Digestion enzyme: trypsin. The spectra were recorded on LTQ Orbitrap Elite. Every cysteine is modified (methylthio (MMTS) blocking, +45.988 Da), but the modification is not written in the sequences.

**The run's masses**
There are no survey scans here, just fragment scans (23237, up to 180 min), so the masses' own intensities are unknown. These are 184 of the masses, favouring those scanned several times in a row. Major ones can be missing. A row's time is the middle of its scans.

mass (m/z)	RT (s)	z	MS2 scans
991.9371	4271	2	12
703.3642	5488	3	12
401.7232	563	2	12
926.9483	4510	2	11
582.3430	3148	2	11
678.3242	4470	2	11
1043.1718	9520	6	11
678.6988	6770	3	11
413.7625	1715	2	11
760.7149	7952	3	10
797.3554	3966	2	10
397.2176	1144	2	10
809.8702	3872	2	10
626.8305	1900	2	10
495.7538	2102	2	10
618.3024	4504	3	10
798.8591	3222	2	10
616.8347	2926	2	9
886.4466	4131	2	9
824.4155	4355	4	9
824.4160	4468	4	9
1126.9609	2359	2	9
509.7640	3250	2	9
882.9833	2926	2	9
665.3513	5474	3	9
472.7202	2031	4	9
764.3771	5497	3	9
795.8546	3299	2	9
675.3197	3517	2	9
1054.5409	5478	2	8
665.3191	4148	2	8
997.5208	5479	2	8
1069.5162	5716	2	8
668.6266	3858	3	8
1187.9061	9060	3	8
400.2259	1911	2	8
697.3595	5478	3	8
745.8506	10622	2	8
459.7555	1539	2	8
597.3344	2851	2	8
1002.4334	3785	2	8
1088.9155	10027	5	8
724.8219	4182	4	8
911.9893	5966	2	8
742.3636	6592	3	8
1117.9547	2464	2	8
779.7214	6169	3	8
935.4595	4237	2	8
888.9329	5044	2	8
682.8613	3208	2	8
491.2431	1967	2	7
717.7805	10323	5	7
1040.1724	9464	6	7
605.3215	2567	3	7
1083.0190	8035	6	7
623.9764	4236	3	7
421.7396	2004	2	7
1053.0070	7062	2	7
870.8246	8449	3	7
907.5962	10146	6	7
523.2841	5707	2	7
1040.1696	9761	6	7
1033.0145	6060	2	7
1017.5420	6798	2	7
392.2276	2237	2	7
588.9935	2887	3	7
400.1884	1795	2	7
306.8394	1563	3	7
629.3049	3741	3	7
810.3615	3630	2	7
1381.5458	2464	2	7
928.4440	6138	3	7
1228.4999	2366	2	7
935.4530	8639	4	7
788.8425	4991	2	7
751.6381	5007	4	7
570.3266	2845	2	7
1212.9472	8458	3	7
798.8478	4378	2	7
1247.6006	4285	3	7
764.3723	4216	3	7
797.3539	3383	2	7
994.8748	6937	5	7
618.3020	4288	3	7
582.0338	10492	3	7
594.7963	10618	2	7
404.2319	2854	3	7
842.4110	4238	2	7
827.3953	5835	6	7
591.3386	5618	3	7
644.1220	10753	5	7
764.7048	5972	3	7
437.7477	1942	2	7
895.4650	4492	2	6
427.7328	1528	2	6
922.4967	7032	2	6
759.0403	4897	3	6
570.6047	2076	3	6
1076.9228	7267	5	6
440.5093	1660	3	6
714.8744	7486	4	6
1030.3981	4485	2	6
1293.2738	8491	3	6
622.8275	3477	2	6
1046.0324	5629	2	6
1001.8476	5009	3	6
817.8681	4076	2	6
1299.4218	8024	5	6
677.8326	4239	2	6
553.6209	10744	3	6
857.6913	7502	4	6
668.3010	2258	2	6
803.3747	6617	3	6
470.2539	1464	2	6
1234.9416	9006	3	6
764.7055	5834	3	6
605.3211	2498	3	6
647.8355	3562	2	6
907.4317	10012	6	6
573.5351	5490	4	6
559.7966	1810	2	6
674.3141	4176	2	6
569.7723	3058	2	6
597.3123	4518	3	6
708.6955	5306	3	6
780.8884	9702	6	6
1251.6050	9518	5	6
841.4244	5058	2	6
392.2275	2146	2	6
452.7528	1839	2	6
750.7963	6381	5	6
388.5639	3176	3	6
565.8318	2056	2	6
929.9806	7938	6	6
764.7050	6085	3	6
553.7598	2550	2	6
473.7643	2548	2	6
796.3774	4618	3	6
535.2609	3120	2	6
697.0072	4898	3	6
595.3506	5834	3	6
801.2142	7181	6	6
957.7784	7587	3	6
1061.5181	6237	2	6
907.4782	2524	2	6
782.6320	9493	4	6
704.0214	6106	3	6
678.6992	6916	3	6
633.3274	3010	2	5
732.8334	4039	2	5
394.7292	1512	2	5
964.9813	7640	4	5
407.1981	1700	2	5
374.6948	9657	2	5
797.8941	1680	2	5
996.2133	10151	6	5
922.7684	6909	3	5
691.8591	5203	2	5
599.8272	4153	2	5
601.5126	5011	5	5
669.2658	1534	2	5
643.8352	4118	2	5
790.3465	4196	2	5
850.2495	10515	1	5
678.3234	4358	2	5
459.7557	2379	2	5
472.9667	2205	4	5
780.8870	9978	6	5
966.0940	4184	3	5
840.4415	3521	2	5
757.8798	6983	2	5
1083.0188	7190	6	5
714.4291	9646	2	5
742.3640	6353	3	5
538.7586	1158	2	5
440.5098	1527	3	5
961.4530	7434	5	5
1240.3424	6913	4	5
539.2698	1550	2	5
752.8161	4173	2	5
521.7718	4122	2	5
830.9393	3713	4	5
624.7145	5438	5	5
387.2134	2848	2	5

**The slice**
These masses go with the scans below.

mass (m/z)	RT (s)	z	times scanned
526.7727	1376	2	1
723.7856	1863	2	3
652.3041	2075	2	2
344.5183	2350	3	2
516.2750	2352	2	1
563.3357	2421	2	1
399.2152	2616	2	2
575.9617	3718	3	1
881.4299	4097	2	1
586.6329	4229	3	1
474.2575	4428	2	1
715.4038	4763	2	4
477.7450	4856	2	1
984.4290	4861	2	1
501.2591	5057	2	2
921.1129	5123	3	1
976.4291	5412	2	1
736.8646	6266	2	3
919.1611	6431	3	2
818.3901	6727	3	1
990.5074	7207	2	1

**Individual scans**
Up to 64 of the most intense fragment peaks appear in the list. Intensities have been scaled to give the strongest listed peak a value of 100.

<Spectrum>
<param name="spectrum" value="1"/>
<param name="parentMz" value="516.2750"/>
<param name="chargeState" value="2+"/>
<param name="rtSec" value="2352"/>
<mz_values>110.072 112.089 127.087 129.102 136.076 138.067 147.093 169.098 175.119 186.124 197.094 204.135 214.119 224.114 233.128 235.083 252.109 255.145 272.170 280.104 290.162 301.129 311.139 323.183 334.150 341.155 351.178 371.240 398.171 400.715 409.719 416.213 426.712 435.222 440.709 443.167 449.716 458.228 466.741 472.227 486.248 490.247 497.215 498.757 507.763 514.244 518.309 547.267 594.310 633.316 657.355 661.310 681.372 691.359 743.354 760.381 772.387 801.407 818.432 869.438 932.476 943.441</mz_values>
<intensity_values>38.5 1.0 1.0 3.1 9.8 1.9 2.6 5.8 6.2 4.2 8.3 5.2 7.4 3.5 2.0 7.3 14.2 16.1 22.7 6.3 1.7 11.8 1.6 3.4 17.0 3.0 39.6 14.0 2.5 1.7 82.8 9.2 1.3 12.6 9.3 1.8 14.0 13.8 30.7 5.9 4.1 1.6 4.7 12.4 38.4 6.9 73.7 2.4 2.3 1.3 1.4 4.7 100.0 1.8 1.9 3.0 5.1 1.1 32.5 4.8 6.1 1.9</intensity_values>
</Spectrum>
Putative peptide: VNHYFVPR (almost certain)
What each peak is: 110.072 is immonium H; 112.089 is immonium R-NH3; 136.076 is immonium Y; 175.119 is y(1)+; 186.124 is a(2)+; 197.094 is b(2)-NH3+; 214.119 is b(2)+; 224.114 is int(NH-CO); 252.109 is int(NH); 255.145 is y(2)-NH3+; 272.170 is y(2)+; 301.129 is int(HY); 311.139 is int(YF); 323.183 is a(3)+; 334.150 is b(3)-NH3+; 351.178 is b(3)+; 371.240 is y(3)+; 409.719 is y(6)++; 458.228 is y(7)-NH3++; 466.741 is y(7)++; 486.248 is a(4)+; 497.215 is b(4)-NH3+; 507.763 is p-NH3++; 514.244 is b(4)+; 518.309 is y(4)+; 547.267 is int(HYFV); 633.316 is a(5)+; 661.310 is b(5)+; 681.372 is y(5)+; 743.354 is b(6)-NH3+; 760.381 is b(6)+; 801.407 is y(6)-NH3+; 818.432 is y(6)+; 932.476 is y(7)+

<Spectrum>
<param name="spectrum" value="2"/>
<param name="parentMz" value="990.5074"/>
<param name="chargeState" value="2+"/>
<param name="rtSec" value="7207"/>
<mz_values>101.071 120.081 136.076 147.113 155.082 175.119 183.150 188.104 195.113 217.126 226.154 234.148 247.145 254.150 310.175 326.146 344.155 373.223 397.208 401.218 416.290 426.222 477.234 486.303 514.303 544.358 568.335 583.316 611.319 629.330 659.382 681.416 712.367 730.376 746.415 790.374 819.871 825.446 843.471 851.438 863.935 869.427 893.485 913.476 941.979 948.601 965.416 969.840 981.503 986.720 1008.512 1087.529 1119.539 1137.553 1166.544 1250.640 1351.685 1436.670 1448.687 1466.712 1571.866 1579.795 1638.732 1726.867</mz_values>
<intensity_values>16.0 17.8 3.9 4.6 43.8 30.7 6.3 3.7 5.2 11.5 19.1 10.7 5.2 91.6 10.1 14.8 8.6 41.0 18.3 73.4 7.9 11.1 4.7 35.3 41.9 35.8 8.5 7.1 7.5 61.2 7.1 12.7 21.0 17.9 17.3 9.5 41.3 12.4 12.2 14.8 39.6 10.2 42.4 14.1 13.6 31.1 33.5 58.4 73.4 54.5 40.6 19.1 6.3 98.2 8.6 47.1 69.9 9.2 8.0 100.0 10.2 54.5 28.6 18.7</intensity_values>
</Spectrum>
Putative peptide: PGVFLDTIEDFSDQLKR (almost certain)
What each peak is: 101.071 is immonium Q; 120.081 is immonium F; 155.082 is b(2)+; 175.119 is y(1)+; 226.154 is a(3)+; 247.145 is int(VF); 254.150 is b(3)+; 373.223 is a(4)+; 401.218 is b(4)+; 477.234 is int(FLDT); 514.303 is b(5)+; 544.358 is y(4)+; 611.319 is b(6)-H2O+; 629.330 is b(6)+; 659.382 is y(5)+; 712.367 is b(7)-H2O+; 730.376 is b(7)+; 746.415 is y(6)+; 825.446 is b(8)-H2O+; 863.935 is y(14)++; 893.485 is y(7)+; 913.476 is y(15)++; 941.979 is y(16)++; 981.503 is p-H2O++; 1008.512 is y(8)+; 1087.529 is b(10)+; 1119.539 is y(9)-H2O+; 1137.553 is y(9)+; 1250.640 is y(10)+; 1351.685 is y(11)+; 1436.670 is b(13)+; 1466.712 is y(12)+; 1579.795 is y(13)+; 1726.867 is y(14)+

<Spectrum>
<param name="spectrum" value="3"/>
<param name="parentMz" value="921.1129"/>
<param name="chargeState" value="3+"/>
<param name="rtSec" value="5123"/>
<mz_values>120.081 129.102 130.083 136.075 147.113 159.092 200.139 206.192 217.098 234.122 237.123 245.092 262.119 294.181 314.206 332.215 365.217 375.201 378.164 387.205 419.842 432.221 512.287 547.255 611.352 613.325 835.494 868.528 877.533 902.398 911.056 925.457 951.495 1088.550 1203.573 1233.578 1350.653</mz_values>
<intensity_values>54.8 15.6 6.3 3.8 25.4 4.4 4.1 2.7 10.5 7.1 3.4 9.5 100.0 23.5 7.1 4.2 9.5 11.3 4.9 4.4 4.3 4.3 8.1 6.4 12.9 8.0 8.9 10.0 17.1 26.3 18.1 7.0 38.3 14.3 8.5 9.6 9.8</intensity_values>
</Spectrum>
Putative peptide: FNLGN(+0.98)GAHIENNKFDHPQDVFAFK picked at isotope +1 (more likely than not)
What each peak is: 120.081 is immonium F; 129.102 is y(1)-H2O+; 147.113 is y(1)+; 234.122 is a(2)+; 245.092 is b(2)-NH3+; 262.119 is b(2)+; 294.181 is y(2)+; 365.217 is y(3)+; 375.201 is b(3)+; 432.221 is b(4)+; 512.287 is y(4)+; 547.255 is b(5)+; 611.352 is y(5)+; 925.457 is b(9)+; 951.495 is y(8)+; 1088.550 is y(9)+; 1203.573 is y(10)+; 1350.653 is y(11)+

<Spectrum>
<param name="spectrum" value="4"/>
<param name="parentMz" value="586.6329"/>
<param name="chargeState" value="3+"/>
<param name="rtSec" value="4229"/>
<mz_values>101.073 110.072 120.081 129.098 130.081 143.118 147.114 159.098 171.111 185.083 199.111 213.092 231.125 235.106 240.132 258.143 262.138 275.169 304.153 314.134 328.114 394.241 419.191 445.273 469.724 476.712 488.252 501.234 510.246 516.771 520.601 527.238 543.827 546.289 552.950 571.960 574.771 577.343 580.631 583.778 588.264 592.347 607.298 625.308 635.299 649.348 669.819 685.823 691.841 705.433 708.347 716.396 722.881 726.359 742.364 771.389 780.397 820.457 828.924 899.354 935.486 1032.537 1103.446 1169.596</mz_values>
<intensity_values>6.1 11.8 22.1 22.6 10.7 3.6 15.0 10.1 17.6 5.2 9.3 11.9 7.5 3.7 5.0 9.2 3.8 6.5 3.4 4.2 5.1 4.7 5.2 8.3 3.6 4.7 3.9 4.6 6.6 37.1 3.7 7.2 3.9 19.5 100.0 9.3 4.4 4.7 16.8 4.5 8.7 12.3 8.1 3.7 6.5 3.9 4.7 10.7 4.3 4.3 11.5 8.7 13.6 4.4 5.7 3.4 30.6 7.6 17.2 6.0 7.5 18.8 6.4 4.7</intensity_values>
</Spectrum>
Putative peptide: TPDFKHPDDIFGLQK (almost certain)
What each peak is: 101.073 is immonium Q; 110.072 is immonium H; 120.081 is immonium F; 147.114 is y(1)+; 171.111 is a(2)+; 199.111 is b(2)+; 258.143 is y(2)-NH3+; 275.169 is y(2)+; 314.134 is b(3)+; 328.114 is int(PDD); 445.273 is y(4)+; 469.724 is b(8)++; 488.252 is int(PDFK); 516.771 is y(9)++; 520.601 is y(13)+++; 527.238 is b(9)++; 552.950 is y(14)+++; 574.771 is b(10)-H2O++; 580.631 is p-H2O+++; 583.778 is b(10)++; 588.264 is int(PDDIF); 592.347 is y(5)+; 625.308 is int(PDFKH); 649.348 is y(11)++; 685.823 is b(12)++; 705.433 is y(6)+; 708.347 is b(6)-H2O+; 722.881 is y(12)++; 726.359 is b(6)+; 742.364 is b(13)++; 771.389 is y(13)-H2O++; 780.397 is y(13)++; 820.457 is y(7)+; 828.924 is y(14)++; 935.486 is y(8)+; 1032.537 is y(9)+; 1169.596 is y(10)+

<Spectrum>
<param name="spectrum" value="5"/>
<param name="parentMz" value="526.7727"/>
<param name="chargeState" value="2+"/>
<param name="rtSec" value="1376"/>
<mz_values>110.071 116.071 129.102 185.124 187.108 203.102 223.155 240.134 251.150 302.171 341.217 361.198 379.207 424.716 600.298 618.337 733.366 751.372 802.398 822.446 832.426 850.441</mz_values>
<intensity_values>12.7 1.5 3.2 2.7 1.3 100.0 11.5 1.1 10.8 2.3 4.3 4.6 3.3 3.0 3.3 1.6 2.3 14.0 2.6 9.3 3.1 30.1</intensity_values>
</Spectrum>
Putative peptide: HIQKEDVPS (almost certain)
What each peak is: 110.071 is immonium H; 203.102 is y(2)+; 223.155 is a(2)+; 251.150 is b(2)+; 302.171 is y(3)+; 361.198 is b(3)-H2O+; 379.207 is b(3)+; 618.337 is b(5)-H2O+; 733.366 is b(6)-H2O+; 751.372 is b(6)+; 802.398 is y(7)+; 822.446 is a(7)+; 832.426 is b(7)-H2O+; 850.441 is b(7)+

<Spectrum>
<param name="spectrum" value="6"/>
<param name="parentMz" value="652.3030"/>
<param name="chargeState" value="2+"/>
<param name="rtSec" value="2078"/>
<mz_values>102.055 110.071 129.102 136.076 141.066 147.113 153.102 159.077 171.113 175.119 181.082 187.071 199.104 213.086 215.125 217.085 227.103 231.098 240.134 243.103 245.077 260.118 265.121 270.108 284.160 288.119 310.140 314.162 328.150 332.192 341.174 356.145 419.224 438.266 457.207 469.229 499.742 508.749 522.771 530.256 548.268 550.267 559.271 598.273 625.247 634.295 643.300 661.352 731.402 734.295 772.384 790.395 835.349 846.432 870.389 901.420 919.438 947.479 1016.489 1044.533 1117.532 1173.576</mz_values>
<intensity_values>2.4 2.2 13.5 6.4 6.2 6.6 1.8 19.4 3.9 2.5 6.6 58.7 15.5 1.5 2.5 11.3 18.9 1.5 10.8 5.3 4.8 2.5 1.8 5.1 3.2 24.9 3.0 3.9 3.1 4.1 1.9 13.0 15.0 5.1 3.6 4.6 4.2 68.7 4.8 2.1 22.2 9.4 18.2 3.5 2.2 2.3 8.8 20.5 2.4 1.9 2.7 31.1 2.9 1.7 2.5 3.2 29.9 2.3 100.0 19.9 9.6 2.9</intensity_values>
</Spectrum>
Putative peptide: GETPEEIESNAK (almost certain)
What each peak is: 102.055 is immonium E; 129.102 is y(1)-H2O+; 147.113 is y(1)+; 159.077 is a(2)+; 187.071 is b(2)+; 213.086 is int(ET-H2O); 227.103 is int(PE); 231.098 is int(ET); 270.108 is b(3)-H2O+; 288.119 is b(3)+; 310.140 is int(ETP-H2O); 328.150 is int(ETP); 332.192 is y(3)+; 356.145 is int(PEE); 419.224 is y(4)+; 469.229 is int(PEEI); 499.742 is y(9)-H2O++; 508.749 is y(9)++; 530.256 is y(5)-H2O+; 548.268 is y(5)+; 550.267 is y(10)-H2O++; 559.271 is y(10)++; 598.273 is int(PEEIE); 625.247 is b(6)-H2O+; 643.300 is p-H2O++; 661.352 is y(6)+; 772.384 is y(7)-H2O+; 790.395 is y(7)+; 901.420 is y(8)-H2O+; 919.438 is y(8)+; 1016.489 is y(9)+; 1117.532 is y(10)+
Apparently also in the isolation window: KEPTDTAVLGDR, 2+, precursor 651.34. Ions: 175.119 is y(1)+; 731.402 is y(7)+; 846.432 is y(8)+; 947.479 is y(9)+; 1044.533 is y(10)+; 1173.576 is y(11)+

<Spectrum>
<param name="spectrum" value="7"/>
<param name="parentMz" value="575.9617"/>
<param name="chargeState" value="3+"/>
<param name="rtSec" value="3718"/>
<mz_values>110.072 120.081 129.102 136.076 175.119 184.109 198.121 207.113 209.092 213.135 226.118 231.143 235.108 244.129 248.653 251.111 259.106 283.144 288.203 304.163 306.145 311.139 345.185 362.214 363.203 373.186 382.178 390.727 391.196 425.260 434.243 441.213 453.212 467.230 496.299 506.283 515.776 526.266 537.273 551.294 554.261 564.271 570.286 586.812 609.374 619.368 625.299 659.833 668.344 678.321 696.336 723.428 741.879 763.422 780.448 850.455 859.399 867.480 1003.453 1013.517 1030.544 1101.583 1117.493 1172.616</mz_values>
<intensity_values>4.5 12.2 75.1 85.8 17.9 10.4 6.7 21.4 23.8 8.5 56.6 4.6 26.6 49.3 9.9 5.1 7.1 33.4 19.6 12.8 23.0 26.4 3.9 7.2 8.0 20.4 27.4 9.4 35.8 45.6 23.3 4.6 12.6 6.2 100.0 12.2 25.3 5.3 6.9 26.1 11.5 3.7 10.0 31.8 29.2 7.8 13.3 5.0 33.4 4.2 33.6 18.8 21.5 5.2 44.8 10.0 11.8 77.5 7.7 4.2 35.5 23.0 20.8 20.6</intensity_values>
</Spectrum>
Putative peptide: DKFYAAYSGNIAHLR (almost certain)
What each peak is: 110.072 is immonium H; 120.081 is immonium F; 136.076 is immonium Y; 175.119 is y(1)+; 207.113 is int(YA-CO); 213.135 is y(3)++; 226.118 is b(2)-H2O+; 235.108 is int(YA); 244.129 is b(2)+; 248.653 is y(4)++; 259.106 is int(SGN); 283.144 is int(FY-CO); 288.203 is y(2)+; 306.145 is int(YAA); 311.139 is int(FY); 362.214 is y(6)++; 363.203 is a(3)+; 373.186 is b(3)-H2O+; 382.178 is int(FYA); 390.727 is y(7)++; 391.196 is b(3)+; 425.260 is y(3)+; 434.243 is y(8)++; 453.212 is int(FYAA); 496.299 is y(4)+; 515.776 is y(9)++; 526.266 is a(4)+; 551.294 is y(10)++; 554.261 is b(4)+; 570.286 is p-NH3+++; 586.812 is y(11)++; 625.299 is b(5)+; 659.833 is y(12)-NH3++; 668.344 is y(12)++; 678.321 is b(6)-H2O+; 696.336 is b(6)+; 723.428 is y(6)+; 741.879 is y(13)++; 763.422 is y(7)-NH3+; 780.448 is y(7)+; 850.455 is y(8)-NH3+; 859.399 is b(7)+; 867.480 is y(8)+; 1003.453 is b(9)+; 1013.517 is y(9)-NH3+; 1030.544 is y(9)+; 1101.583 is y(10)+; 1117.493 is b(10)+; 1172.616 is y(11)+

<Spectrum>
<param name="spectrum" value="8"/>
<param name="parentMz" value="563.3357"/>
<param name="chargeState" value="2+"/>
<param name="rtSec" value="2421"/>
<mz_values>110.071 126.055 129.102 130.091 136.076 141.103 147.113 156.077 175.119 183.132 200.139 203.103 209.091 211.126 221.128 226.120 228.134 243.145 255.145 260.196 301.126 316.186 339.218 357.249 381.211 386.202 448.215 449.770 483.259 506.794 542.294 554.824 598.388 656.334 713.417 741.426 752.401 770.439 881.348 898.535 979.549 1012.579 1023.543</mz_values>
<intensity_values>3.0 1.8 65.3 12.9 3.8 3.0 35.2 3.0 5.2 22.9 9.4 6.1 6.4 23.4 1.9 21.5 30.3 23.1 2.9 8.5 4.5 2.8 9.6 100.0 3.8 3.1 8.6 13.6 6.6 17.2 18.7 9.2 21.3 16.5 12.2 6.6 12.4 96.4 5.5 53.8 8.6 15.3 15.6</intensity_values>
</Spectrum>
Putative peptide: INKGDAGIPIK (almost certain)
What each peak is: 129.102 is y(1)-H2O+; 147.113 is y(1)+; 200.139 is a(2)+; 228.134 is b(2)+; 243.145 is int(NK); 260.196 is y(2)+; 357.249 is y(3)+; 449.770 is y(9)++; 506.794 is y(10)++; 554.824 is p-NH3++; 598.388 is y(6)+; 656.334 is b(7)+; 713.417 is y(7)+; 752.401 is b(8)-NH3+; 770.439 is y(8)+; 898.535 is y(9)+; 979.549 is b(10)+; 1012.579 is y(10)+

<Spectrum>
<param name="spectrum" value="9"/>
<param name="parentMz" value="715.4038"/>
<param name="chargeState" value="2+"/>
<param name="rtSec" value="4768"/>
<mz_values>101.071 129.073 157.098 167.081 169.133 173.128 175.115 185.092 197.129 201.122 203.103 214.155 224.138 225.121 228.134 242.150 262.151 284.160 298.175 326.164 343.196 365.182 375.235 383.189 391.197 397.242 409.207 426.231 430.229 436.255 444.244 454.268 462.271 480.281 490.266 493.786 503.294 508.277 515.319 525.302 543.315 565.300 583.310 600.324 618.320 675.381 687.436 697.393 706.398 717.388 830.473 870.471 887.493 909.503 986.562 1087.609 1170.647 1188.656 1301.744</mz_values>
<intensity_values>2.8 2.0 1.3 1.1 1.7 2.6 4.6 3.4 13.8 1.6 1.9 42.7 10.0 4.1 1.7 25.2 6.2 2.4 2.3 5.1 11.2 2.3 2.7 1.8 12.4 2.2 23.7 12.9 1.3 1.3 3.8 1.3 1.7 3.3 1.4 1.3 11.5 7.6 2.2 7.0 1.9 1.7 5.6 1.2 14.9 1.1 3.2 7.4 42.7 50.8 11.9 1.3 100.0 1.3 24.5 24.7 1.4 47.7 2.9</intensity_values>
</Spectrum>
Putative peptide: QLTTVGLVDQISR (almost certain)
What each peak is: 101.071 is a(1)+; 157.098 is int(VG); 173.128 is int(TV-CO); 185.092 is int(TT-H2O); 201.122 is int(TV); 203.103 is int(TT); 214.155 is a(2)+; 224.138 is b(2)-H2O+; 225.121 is b(2)-NH3+; 242.150 is b(2)+; 262.151 is y(2)+; 343.196 is b(3)+; 375.235 is y(3)+; 426.231 is b(4)-H2O+; 444.244 is b(4)+; 493.786 is y(9)++; 503.294 is y(4)+; 515.319 is a(5)+; 525.302 is b(5)-H2O+; 543.315 is b(5)+; 583.310 is b(6)-NH3+; 618.320 is y(5)+; 706.398 is p-H2O++; 717.388 is y(6)+; 830.473 is y(7)+; 870.471 is y(8)-NH3+; 887.493 is y(8)+; 909.503 is b(9)-H2O+; 986.562 is y(9)+; 1087.609 is y(10)+; 1170.647 is y(11)-H2O+; 1188.656 is y(11)+; 1301.744 is y(12)+

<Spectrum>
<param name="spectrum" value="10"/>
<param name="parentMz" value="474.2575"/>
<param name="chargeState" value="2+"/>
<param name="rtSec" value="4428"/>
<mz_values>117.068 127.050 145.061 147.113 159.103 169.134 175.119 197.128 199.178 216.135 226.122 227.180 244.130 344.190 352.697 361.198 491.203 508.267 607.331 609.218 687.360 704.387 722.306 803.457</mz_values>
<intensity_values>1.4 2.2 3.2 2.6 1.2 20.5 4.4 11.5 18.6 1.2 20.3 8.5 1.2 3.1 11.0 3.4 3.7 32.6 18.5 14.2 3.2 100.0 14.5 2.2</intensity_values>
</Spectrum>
Putative peptide: GSVPVFWR (almost certain)
What each peak is: 117.068 is a(2)+; 127.050 is b(2)-H2O+; 145.061 is b(2)+; 169.134 is int(VP-CO); 175.119 is y(1)+; 197.128 is int(VP); 216.135 is a(3)+; 244.130 is b(3)+; 352.697 is y(5)++; 361.198 is y(2)+; 508.267 is y(3)+; 607.331 is y(4)+; 687.360 is y(5)-NH3+; 704.387 is y(5)+; 803.457 is y(6)+

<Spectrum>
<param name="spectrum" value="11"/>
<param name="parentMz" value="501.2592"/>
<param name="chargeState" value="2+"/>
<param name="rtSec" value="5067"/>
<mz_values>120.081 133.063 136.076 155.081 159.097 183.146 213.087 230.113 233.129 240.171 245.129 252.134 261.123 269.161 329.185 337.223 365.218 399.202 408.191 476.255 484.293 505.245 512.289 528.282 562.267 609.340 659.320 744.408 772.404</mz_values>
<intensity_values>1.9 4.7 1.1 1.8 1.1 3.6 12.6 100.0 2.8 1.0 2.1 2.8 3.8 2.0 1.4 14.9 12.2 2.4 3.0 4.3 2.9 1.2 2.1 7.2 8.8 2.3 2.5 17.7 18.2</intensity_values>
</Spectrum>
Putative peptide: no peptide assigned

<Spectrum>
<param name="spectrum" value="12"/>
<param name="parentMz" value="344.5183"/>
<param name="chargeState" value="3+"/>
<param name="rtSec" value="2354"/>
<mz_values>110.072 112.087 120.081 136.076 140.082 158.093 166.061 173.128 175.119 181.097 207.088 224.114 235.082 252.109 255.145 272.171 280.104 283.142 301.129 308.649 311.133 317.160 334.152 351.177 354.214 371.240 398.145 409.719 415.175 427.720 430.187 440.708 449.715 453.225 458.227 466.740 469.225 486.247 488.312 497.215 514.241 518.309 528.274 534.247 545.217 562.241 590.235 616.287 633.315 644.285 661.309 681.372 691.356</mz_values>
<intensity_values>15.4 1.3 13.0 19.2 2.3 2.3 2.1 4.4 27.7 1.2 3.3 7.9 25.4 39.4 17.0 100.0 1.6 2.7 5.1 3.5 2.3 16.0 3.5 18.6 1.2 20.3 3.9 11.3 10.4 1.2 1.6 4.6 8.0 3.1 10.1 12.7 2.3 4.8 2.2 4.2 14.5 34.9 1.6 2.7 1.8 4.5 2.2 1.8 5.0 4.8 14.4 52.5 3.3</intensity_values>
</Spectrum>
Same neutral mass as scan 1, in a different charge state and at about the same time. Shared peaks include scan 1's b(5)+, y(1)+, y(2)+, y(3)+, y(4)+, y(5)+, y(6)++ and y(7)++.
Putative peptide: VNHYFVPR (almost certain)
What each peak is: 110.072 is immonium H; 112.087 is immonium R-NH3; 120.081 is immonium F; 136.076 is immonium Y; 158.093 is y(1)-NH3+; 175.119 is y(1)+; 224.114 is int(NH-CO); 252.109 is int(NH); 255.145 is y(2)-NH3+; 272.171 is y(2)+; 301.129 is int(HY); 334.152 is b(3)-NH3+; 351.177 is b(3)+; 354.214 is y(3)-NH3+; 371.240 is y(3)+; 409.719 is y(6)++; 415.175 is int(NHY); 458.227 is y(7)-NH3++; 466.740 is y(7)++; 486.247 is a(4)+; 497.215 is b(4)-NH3+; 514.241 is b(4)+; 518.309 is y(4)+; 562.241 is int(NHYF); 633.315 is a(5)+; 644.285 is b(5)-NH3+; 661.309 is b(5)+; 681.372 is y(5)+

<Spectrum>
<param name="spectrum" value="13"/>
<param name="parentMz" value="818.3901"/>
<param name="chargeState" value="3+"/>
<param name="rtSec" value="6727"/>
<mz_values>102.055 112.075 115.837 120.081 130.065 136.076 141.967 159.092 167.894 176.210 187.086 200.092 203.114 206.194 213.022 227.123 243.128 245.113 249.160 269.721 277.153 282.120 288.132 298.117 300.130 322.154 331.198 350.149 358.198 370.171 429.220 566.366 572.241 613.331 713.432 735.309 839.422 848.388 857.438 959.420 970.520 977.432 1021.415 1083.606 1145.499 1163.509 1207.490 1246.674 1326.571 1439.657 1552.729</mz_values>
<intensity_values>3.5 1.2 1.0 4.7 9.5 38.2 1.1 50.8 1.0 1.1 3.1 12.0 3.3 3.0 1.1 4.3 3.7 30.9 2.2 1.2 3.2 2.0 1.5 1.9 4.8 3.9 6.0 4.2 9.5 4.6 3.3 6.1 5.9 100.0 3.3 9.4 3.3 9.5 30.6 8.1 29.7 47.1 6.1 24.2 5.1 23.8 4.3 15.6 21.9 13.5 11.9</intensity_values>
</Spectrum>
Putative peptide: no confident match

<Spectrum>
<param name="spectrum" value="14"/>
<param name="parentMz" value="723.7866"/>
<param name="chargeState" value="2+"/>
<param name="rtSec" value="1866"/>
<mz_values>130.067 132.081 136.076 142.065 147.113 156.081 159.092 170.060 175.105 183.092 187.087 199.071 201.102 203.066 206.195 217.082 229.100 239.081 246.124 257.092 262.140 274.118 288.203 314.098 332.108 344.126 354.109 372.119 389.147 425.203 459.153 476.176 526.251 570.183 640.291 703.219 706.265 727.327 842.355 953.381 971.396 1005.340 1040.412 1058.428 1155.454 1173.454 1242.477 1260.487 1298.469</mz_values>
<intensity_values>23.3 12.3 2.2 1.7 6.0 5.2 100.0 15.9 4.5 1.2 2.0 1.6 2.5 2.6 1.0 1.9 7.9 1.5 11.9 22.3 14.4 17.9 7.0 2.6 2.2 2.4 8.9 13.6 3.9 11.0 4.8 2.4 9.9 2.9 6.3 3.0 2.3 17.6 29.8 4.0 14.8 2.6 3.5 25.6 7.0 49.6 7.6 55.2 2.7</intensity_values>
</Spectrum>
Putative peptide: WSDSEDSNTYDK (almost certain)
What each peak is: 136.076 is immonium Y; 147.113 is y(1)+; 159.092 is immonium W; 199.071 is int(SE-H2O); 203.066 is int(SD); 217.082 is int(SE); 246.124 is a(2)+; 262.140 is y(2)+; 274.118 is b(2)+; 314.098 is int(DSE-H2O); 332.108 is int(DSE); 389.147 is b(3)+; 425.203 is y(3)+; 476.176 is b(4)+; 526.251 is y(4)+; 640.291 is y(5)+; 727.327 is y(6)+; 842.355 is y(7)+; 953.381 is y(8)-H2O+; 971.396 is y(8)+; 1005.340 is b(9)-NH3+; 1040.412 is y(9)-H2O+; 1058.428 is y(9)+; 1155.454 is y(10)-H2O+; 1173.454 is y(10)+; 1242.477 is y(11)-H2O+; 1260.487 is y(11)+

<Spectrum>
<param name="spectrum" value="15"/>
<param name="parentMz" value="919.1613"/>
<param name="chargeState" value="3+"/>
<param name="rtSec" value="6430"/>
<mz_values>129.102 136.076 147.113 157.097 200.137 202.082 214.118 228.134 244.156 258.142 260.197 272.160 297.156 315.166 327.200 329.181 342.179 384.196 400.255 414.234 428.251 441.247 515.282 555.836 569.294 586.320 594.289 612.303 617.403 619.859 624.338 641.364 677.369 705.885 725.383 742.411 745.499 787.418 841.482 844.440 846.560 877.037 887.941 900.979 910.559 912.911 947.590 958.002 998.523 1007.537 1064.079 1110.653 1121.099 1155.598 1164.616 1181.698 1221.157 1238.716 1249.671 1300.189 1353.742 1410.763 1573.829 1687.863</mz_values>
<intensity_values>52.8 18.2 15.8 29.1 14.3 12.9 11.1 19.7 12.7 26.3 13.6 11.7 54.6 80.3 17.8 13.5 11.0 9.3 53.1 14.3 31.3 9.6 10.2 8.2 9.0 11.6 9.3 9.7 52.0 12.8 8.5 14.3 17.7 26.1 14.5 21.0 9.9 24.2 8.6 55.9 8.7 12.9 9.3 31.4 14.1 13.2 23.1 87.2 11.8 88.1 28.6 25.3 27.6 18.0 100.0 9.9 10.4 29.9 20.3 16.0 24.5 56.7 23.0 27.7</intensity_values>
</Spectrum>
Putative peptide: GVTGISNLVNINYGN(+0.98)GAYTTKPFLIK (almost certain)
What each peak is: 129.102 is a(2)+; 136.076 is immonium Y; 147.113 is y(1)+; 157.097 is b(2)+; 200.137 is int(NL-CO); 202.082 is int(SN); 214.118 is int(VN); 228.134 is int(NL); 258.142 is b(3)+; 260.197 is y(2)+; 272.160 is int(TGI); 297.156 is b(4)-H2O+; 315.166 is b(4)+; 342.179 is int(NIN); 400.255 is a(5)+; 414.234 is int(SNLV); 428.251 is b(5)+; 441.247 is int(NLVN); 515.282 is b(6)+; 555.836 is y(9)++; 612.303 is b(7)-NH3+; 617.403 is y(5)+; 619.859 is y(11)++; 677.369 is y(12)++; 705.885 is y(13)++; 725.383 is b(8)-NH3+; 742.411 is b(8)+; 745.499 is y(6)+; 787.418 is y(14)++; 841.482 is b(9)+; 844.440 is y(15)++; 900.979 is y(16)++; 947.590 is y(8)+; 958.002 is y(17)++; 998.523 is y(18)-H2O++; 1007.537 is y(18)++; 1064.079 is y(19)++; 1110.653 is y(9)+; 1121.099 is y(20)++; 1164.616 is y(21)++; 1181.698 is y(10)+; 1221.157 is y(22)++; 1238.716 is y(11)+; 1249.671 is y(23)++; 1300.189 is y(24)++; 1353.742 is y(12)+; 1410.763 is y(13)+; 1573.829 is y(14)+; 1687.863 is y(15)+

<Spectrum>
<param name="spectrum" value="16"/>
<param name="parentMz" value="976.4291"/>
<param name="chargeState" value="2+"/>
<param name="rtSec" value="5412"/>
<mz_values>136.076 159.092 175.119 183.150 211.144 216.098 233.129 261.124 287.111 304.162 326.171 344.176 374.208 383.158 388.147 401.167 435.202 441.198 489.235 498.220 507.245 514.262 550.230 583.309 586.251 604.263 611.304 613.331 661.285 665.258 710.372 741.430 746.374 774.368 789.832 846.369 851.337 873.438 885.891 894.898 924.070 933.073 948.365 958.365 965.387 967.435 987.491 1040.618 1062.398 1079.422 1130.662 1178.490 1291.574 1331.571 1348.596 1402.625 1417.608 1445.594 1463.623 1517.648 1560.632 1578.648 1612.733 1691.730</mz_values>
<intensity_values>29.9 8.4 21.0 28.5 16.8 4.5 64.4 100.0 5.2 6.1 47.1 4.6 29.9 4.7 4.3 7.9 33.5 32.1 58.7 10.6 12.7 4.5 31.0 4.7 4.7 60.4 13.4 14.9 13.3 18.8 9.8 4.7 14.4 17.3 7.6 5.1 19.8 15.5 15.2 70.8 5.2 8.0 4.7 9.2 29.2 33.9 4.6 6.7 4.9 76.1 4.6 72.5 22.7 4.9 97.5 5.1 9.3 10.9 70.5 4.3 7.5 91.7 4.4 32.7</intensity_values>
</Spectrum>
Putative peptide: YPIDN(+0.98)GIVNNWDDMER (almost certain)
What each peak is: 136.076 is immonium Y; 159.092 is immonium W; 175.119 is y(1)+; 183.150 is int(PI-CO); 211.144 is int(PI); 233.129 is a(2)+; 261.124 is b(2)+; 304.162 is y(2)+; 326.171 is int(PID); 374.208 is b(3)+; 401.167 is int(IDN(+0.98)G); 435.202 is y(3)+; 441.198 is int(PIDN(+0.98)); 489.235 is b(4)+; 498.220 is int(PIDN(+0.98)G); 550.230 is y(4)+; 586.251 is b(5)-H2O+; 604.263 is b(5)+; 611.304 is int(PIDN(+0.98)GI); 661.285 is b(6)+; 665.258 is y(5)+; 746.374 is a(7)+; 774.368 is b(7)+; 789.832 is y(13)++; 846.369 is y(14)++; 851.337 is y(6)+; 873.438 is b(8)+; 885.891 is y(15)-H2O++; 894.898 is y(15)++; 965.387 is y(7)+; 1062.398 is y(8)-NH3+; 1079.422 is y(8)+; 1178.490 is y(9)+; 1291.574 is y(10)+; 1331.571 is y(11)-NH3+; 1348.596 is y(11)+; 1402.625 is b(12)+; 1463.623 is y(12)+; 1517.648 is b(13)+; 1560.632 is y(13)-H2O+; 1578.648 is y(13)+; 1691.730 is y(14)+

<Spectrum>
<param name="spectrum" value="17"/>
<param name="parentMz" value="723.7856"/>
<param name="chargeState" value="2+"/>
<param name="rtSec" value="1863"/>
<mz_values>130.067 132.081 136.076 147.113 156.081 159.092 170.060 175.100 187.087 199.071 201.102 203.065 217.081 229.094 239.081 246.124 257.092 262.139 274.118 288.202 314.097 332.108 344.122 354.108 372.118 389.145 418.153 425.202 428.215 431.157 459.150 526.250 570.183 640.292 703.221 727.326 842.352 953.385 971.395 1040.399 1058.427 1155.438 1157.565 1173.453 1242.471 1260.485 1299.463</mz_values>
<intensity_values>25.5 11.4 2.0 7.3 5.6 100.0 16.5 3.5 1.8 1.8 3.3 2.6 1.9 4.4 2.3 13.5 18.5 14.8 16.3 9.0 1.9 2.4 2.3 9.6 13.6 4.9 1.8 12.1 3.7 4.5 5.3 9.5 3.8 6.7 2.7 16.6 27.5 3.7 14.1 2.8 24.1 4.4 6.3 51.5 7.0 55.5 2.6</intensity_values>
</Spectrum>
The same precursor as scan 14 and at about the same time. Recurring here: scan 14's y(4)+, y(5)+, y(6)+, y(7)+, y(8)+, y(9)+, y(10)+ and y(11)+.
Putative peptide: WSDSEDSNTYDK (almost certain)
What each peak is: 136.076 is immonium Y; 147.113 is y(1)+; 159.092 is immonium W; 199.071 is int(SE-H2O); 203.065 is int(SD); 217.081 is int(SE); 246.124 is a(2)+; 262.139 is y(2)+; 274.118 is b(2)+; 314.097 is int(DSE-H2O); 332.108 is int(DSE); 389.145 is b(3)+; 418.153 is int(DSNT); 425.202 is y(3)+; 526.250 is y(4)+; 640.292 is y(5)+; 727.326 is y(6)+; 842.352 is y(7)+; 953.385 is y(8)-H2O+; 971.395 is y(8)+; 1058.427 is y(9)+; 1155.438 is y(10)-H2O+; 1173.453 is y(10)+; 1242.471 is y(11)-H2O+; 1260.485 is y(11)+

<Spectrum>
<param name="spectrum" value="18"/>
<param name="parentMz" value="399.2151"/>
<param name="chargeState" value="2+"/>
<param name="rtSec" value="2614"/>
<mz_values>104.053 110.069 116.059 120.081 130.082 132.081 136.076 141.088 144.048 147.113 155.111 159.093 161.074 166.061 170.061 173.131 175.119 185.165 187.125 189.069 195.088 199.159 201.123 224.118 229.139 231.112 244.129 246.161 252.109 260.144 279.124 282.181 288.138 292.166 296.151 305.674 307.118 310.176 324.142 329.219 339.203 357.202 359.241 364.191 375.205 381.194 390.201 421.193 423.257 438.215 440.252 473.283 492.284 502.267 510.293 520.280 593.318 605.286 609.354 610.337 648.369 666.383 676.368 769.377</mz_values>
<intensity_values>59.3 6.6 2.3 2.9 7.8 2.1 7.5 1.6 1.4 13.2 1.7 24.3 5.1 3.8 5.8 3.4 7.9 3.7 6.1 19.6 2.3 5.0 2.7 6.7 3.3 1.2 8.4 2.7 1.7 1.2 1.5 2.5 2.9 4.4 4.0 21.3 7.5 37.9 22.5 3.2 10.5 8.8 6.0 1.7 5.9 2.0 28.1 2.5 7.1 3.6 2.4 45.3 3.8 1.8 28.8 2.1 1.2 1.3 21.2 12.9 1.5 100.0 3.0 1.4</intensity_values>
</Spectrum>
Putative peptide: MGVSIYK (almost certain)
What each peak is: 104.053 is immonium M; 136.076 is immonium Y; 147.113 is y(1)+; 161.074 is a(2)+; 189.069 is b(2)+; 201.123 is int(SI); 244.129 is int(GVS); 260.144 is a(3)+; 288.138 is b(3)+; 292.166 is y(2)-H2O+; 310.176 is y(2)+; 423.257 is y(3)+; 492.284 is y(4)-H2O+; 510.293 is y(4)+; 648.369 is y(6)-H2O+; 666.383 is y(6)+

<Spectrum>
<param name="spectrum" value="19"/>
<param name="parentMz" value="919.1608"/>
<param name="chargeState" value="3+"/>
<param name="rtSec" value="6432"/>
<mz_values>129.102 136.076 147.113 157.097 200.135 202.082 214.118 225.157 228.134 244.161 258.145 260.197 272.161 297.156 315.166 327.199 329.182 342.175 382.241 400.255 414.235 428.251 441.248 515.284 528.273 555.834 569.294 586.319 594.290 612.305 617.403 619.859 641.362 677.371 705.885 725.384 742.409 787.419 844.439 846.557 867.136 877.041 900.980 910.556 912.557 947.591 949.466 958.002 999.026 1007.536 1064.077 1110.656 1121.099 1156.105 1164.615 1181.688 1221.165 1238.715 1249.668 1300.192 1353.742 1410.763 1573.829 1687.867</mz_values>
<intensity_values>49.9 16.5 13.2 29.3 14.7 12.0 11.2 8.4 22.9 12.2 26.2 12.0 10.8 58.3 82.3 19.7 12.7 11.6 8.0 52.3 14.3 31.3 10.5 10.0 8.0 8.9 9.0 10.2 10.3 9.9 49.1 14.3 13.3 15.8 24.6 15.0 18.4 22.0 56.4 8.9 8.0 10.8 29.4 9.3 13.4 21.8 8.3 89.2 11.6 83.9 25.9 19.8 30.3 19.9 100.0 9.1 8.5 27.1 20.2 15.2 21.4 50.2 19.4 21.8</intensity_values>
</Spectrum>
The same precursor as scan 15 and at about the same time. Shared peaks include scan 15's y(17)++, y(18)++, y(19)++, y(20)++, y(21)++, y(22)++, y(23)++ and y(24)++.
Putative peptide: GVTGISNLVNINYGN(+0.98)GAYTTKPFLIK (almost certain)
What each peak is: 129.102 is a(2)+; 136.076 is immonium Y; 147.113 is y(1)+; 157.097 is b(2)+; 202.082 is int(SN); 214.118 is int(VN); 228.134 is int(NL); 258.145 is b(3)+; 260.197 is y(2)+; 272.161 is int(TGI); 297.156 is b(4)-H2O+; 315.166 is b(4)+; 342.175 is int(NIN); 400.255 is a(5)+; 414.235 is int(SNLV); 428.251 is b(5)+; 441.248 is int(NLVN); 515.284 is b(6)+; 555.834 is y(9)++; 612.305 is b(7)-NH3+; 617.403 is y(5)+; 619.859 is y(11)++; 677.371 is y(12)++; 705.885 is y(13)++; 725.384 is b(8)-NH3+; 742.409 is b(8)+; 787.419 is y(14)++; 844.439 is y(15)++; 867.136 is y(24)+++; 900.980 is y(16)++; 947.591 is y(8)+; 958.002 is y(17)++; 999.026 is y(18)-NH3++; 1007.536 is y(18)++; 1064.077 is y(19)++; 1110.656 is y(9)+; 1121.099 is y(20)++; 1156.105 is y(21)-NH3++; 1164.615 is y(21)++; 1181.688 is y(10)+; 1221.165 is y(22)++; 1238.715 is y(11)+; 1249.668 is y(23)++; 1300.192 is y(24)++; 1353.742 is y(12)+; 1410.763 is y(13)+; 1573.829 is y(14)+; 1687.867 is y(15)+

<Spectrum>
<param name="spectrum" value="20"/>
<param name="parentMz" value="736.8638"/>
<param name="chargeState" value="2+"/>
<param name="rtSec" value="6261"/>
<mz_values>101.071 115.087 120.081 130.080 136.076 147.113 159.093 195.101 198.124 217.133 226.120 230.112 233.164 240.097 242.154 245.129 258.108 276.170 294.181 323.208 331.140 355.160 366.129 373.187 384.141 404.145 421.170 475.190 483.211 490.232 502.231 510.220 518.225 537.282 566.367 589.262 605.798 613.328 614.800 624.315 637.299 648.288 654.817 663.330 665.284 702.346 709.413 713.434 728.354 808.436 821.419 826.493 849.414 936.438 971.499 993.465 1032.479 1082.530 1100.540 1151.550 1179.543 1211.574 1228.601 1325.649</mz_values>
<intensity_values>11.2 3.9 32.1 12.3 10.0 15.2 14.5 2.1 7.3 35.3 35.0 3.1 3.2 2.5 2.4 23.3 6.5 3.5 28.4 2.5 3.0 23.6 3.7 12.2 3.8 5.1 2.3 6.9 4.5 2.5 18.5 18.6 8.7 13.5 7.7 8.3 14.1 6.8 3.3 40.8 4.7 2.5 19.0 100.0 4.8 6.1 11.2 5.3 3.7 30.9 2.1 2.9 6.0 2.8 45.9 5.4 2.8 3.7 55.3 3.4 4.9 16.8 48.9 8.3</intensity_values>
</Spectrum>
Putative peptide: FPQEYAISGWFK (almost certain)
What each peak is: 101.071 is immonium Q; 120.081 is immonium F; 136.076 is immonium Y; 147.113 is y(1)+; 159.093 is immonium W; 198.124 is int(PQ-CO); 217.133 is a(2)+; 226.120 is int(PQ); 230.112 is int(QE-CO); 240.097 is int(QE-H2O); 245.129 is b(2)+; 258.108 is int(QE); 276.170 is y(2)-H2O+; 294.181 is y(2)+; 331.140 is int(SGW); 355.160 is int(PQE); 373.187 is b(3)+; 421.170 is int(QEY); 502.231 is b(4)+; 518.225 is int(PQEY); 537.282 is y(4)+; 589.262 is int(PQEYA); 605.798 is y(10)-H2O++; 614.800 is y(10)++; 624.315 is y(5)+; 654.817 is y(11)-NH3++; 663.330 is y(11)++; 702.346 is int(PQEYAI); 728.354 is p-NH3++; 808.436 is y(7)+; 821.419 is a(7)+; 849.414 is b(7)+; 936.438 is b(8)+; 971.499 is y(8)+; 993.465 is b(9)+; 1082.530 is y(9)-H2O+; 1100.540 is y(9)+; 1151.550 is a(10)+; 1179.543 is b(10)+; 1211.574 is y(10)-NH3+; 1228.601 is y(10)+; 1325.649 is y(11)+

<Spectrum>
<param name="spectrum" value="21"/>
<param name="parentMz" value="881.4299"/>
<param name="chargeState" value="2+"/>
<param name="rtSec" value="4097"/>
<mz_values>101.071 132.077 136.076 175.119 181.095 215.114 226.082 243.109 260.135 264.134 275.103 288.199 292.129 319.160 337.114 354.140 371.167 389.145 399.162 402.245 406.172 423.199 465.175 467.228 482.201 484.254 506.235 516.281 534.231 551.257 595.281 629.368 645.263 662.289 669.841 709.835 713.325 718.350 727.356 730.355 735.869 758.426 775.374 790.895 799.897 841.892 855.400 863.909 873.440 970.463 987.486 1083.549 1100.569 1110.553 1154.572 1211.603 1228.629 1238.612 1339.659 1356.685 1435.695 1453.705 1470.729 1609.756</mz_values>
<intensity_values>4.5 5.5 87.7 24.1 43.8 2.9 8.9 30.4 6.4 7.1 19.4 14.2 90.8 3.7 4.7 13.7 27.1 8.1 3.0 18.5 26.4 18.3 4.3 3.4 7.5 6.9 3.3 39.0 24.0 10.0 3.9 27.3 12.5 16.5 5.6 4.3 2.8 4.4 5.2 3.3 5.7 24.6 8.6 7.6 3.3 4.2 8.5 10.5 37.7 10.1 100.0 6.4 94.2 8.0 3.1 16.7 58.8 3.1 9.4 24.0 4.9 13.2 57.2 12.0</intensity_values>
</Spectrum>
Putative peptide: YQNQQLNDELNNLR (almost certain)
What each peak is: 101.071 is immonium Q; 136.076 is immonium Y; 175.119 is y(1)+; 215.114 is int(QN-CO); 243.109 is int(QN); 264.134 is a(2)+; 275.103 is b(2)-NH3+; 292.129 is b(2)+; 371.167 is int(QNQ); 389.145 is b(3)-NH3+; 402.245 is y(3)+; 406.172 is b(3)+; 484.254 is int(NQQL); 506.235 is a(4)+; 534.231 is b(4)+; 629.368 is y(5)+; 645.263 is b(5)-NH3+; 662.289 is b(5)+; 669.841 is y(11)-H2O++; 727.356 is y(12)-NH3++; 735.869 is y(12)++; 775.374 is b(6)+; 790.895 is y(13)-H2O++; 799.897 is y(13)++; 873.440 is y(7)+; 970.463 is y(8)-NH3+; 987.486 is y(8)+; 1083.549 is y(9)-NH3+; 1100.569 is y(9)+; 1211.603 is y(10)-NH3+; 1228.629 is y(10)+; 1339.659 is y(11)-NH3+; 1356.685 is y(11)+; 1453.705 is y(12)-NH3+; 1470.729 is y(12)+

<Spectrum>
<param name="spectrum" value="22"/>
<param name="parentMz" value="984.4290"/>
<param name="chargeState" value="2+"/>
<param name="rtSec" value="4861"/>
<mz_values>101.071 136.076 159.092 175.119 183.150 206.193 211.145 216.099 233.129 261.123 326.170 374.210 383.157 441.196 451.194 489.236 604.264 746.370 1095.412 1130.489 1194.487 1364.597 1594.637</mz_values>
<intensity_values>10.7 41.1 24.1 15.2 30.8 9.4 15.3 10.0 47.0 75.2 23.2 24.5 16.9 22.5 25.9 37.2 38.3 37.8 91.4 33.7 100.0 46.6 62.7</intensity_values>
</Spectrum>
Against scan 16, this peptide measures about 16.00 Da heavier. Recurring here: that scan's b(2)+, b(3)+, b(4)+, b(5)+ and y(1)+. Shifted by that mass: scan 16's y(3)+ to 451.194, y(8)+ to 1095.412, y(9)+ to 1194.487, y(11)+ to 1364.597, y(13)+ to 1594.637.
Putative peptide: YPIDN(+0.98)GIVNNWDDM(+15.99)ER (highly likely)
What each peak is: 136.076 is immonium Y; 159.092 is immonium W; 175.119 is y(1)+; 183.150 is int(PI-CO); 211.145 is int(PI); 233.129 is a(2)+; 261.123 is b(2)+; 326.170 is int(PID); 374.210 is b(3)+; 441.196 is int(PIDN(+0.98)); 451.194 is y(3)+; 489.236 is b(4)+; 604.264 is b(5)+; 1095.412 is y(8)+; 1130.489 is y(9)-CH4SO+; 1194.487 is y(9)+; 1364.597 is y(11)+; 1594.637 is y(13)+

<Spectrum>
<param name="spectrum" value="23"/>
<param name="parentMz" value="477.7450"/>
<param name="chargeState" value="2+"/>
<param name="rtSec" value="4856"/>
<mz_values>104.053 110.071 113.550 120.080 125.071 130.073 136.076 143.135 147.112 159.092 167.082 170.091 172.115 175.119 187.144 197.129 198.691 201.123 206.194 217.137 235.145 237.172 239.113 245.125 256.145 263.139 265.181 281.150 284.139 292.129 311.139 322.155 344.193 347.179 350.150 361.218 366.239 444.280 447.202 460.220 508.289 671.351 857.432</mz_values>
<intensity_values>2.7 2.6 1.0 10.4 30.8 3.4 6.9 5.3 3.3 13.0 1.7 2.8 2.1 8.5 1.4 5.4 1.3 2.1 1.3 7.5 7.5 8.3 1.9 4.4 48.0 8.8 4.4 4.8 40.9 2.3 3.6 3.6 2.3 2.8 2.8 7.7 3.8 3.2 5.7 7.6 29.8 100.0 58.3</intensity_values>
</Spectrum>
Putative peptide: PWYFVSR (almost certain)
What each peak is: 120.080 is immonium F; 136.076 is immonium Y; 159.092 is immonium W; 175.119 is y(1)+; 245.125 is y(2)-NH3+; 256.145 is a(2)+; 284.139 is b(2)+; 311.139 is int(YF); 322.155 is int(WY-CO); 344.193 is y(3)-NH3+; 350.150 is int(WY); 361.218 is y(3)+; 447.202 is b(3)+; 508.289 is y(4)+; 671.351 is y(5)+; 857.432 is y(6)+

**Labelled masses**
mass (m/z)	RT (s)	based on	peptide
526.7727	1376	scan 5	HIQKEDVPS
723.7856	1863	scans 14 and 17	WSDSEDSNTYDK
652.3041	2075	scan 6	GETPEEIESNAK
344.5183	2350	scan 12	VNHYFVPR
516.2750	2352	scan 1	VNHYFVPR
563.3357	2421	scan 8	INKGDAGIPIK
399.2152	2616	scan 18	MGVSIYK
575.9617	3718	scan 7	DKFYAAYSGNIAHLR
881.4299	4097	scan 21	YQNQQLNDELNNLR
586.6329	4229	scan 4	TPDFKHPDDIFGLQK
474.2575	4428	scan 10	GSVPVFWR
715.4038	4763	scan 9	QLTTVGLVDQISR
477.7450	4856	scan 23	PWYFVSR
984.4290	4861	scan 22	YPIDN(+0.98)GIVNNWDDM(+15.99)ER
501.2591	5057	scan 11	unknown
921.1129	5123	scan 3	FNLGN(+0.98)GAHIENNKFDHPQDVFAFK picked at isotope +1 (uncertain)
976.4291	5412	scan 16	YPIDN(+0.98)GIVNNWDDMER
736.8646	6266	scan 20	FPQEYAISGWFK
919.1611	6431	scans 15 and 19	GVTGISNLVNINYGN(+0.98)GAYTTKPFLIK
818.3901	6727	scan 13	unknown
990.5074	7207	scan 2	PGVFLDTIEDFSDQLKR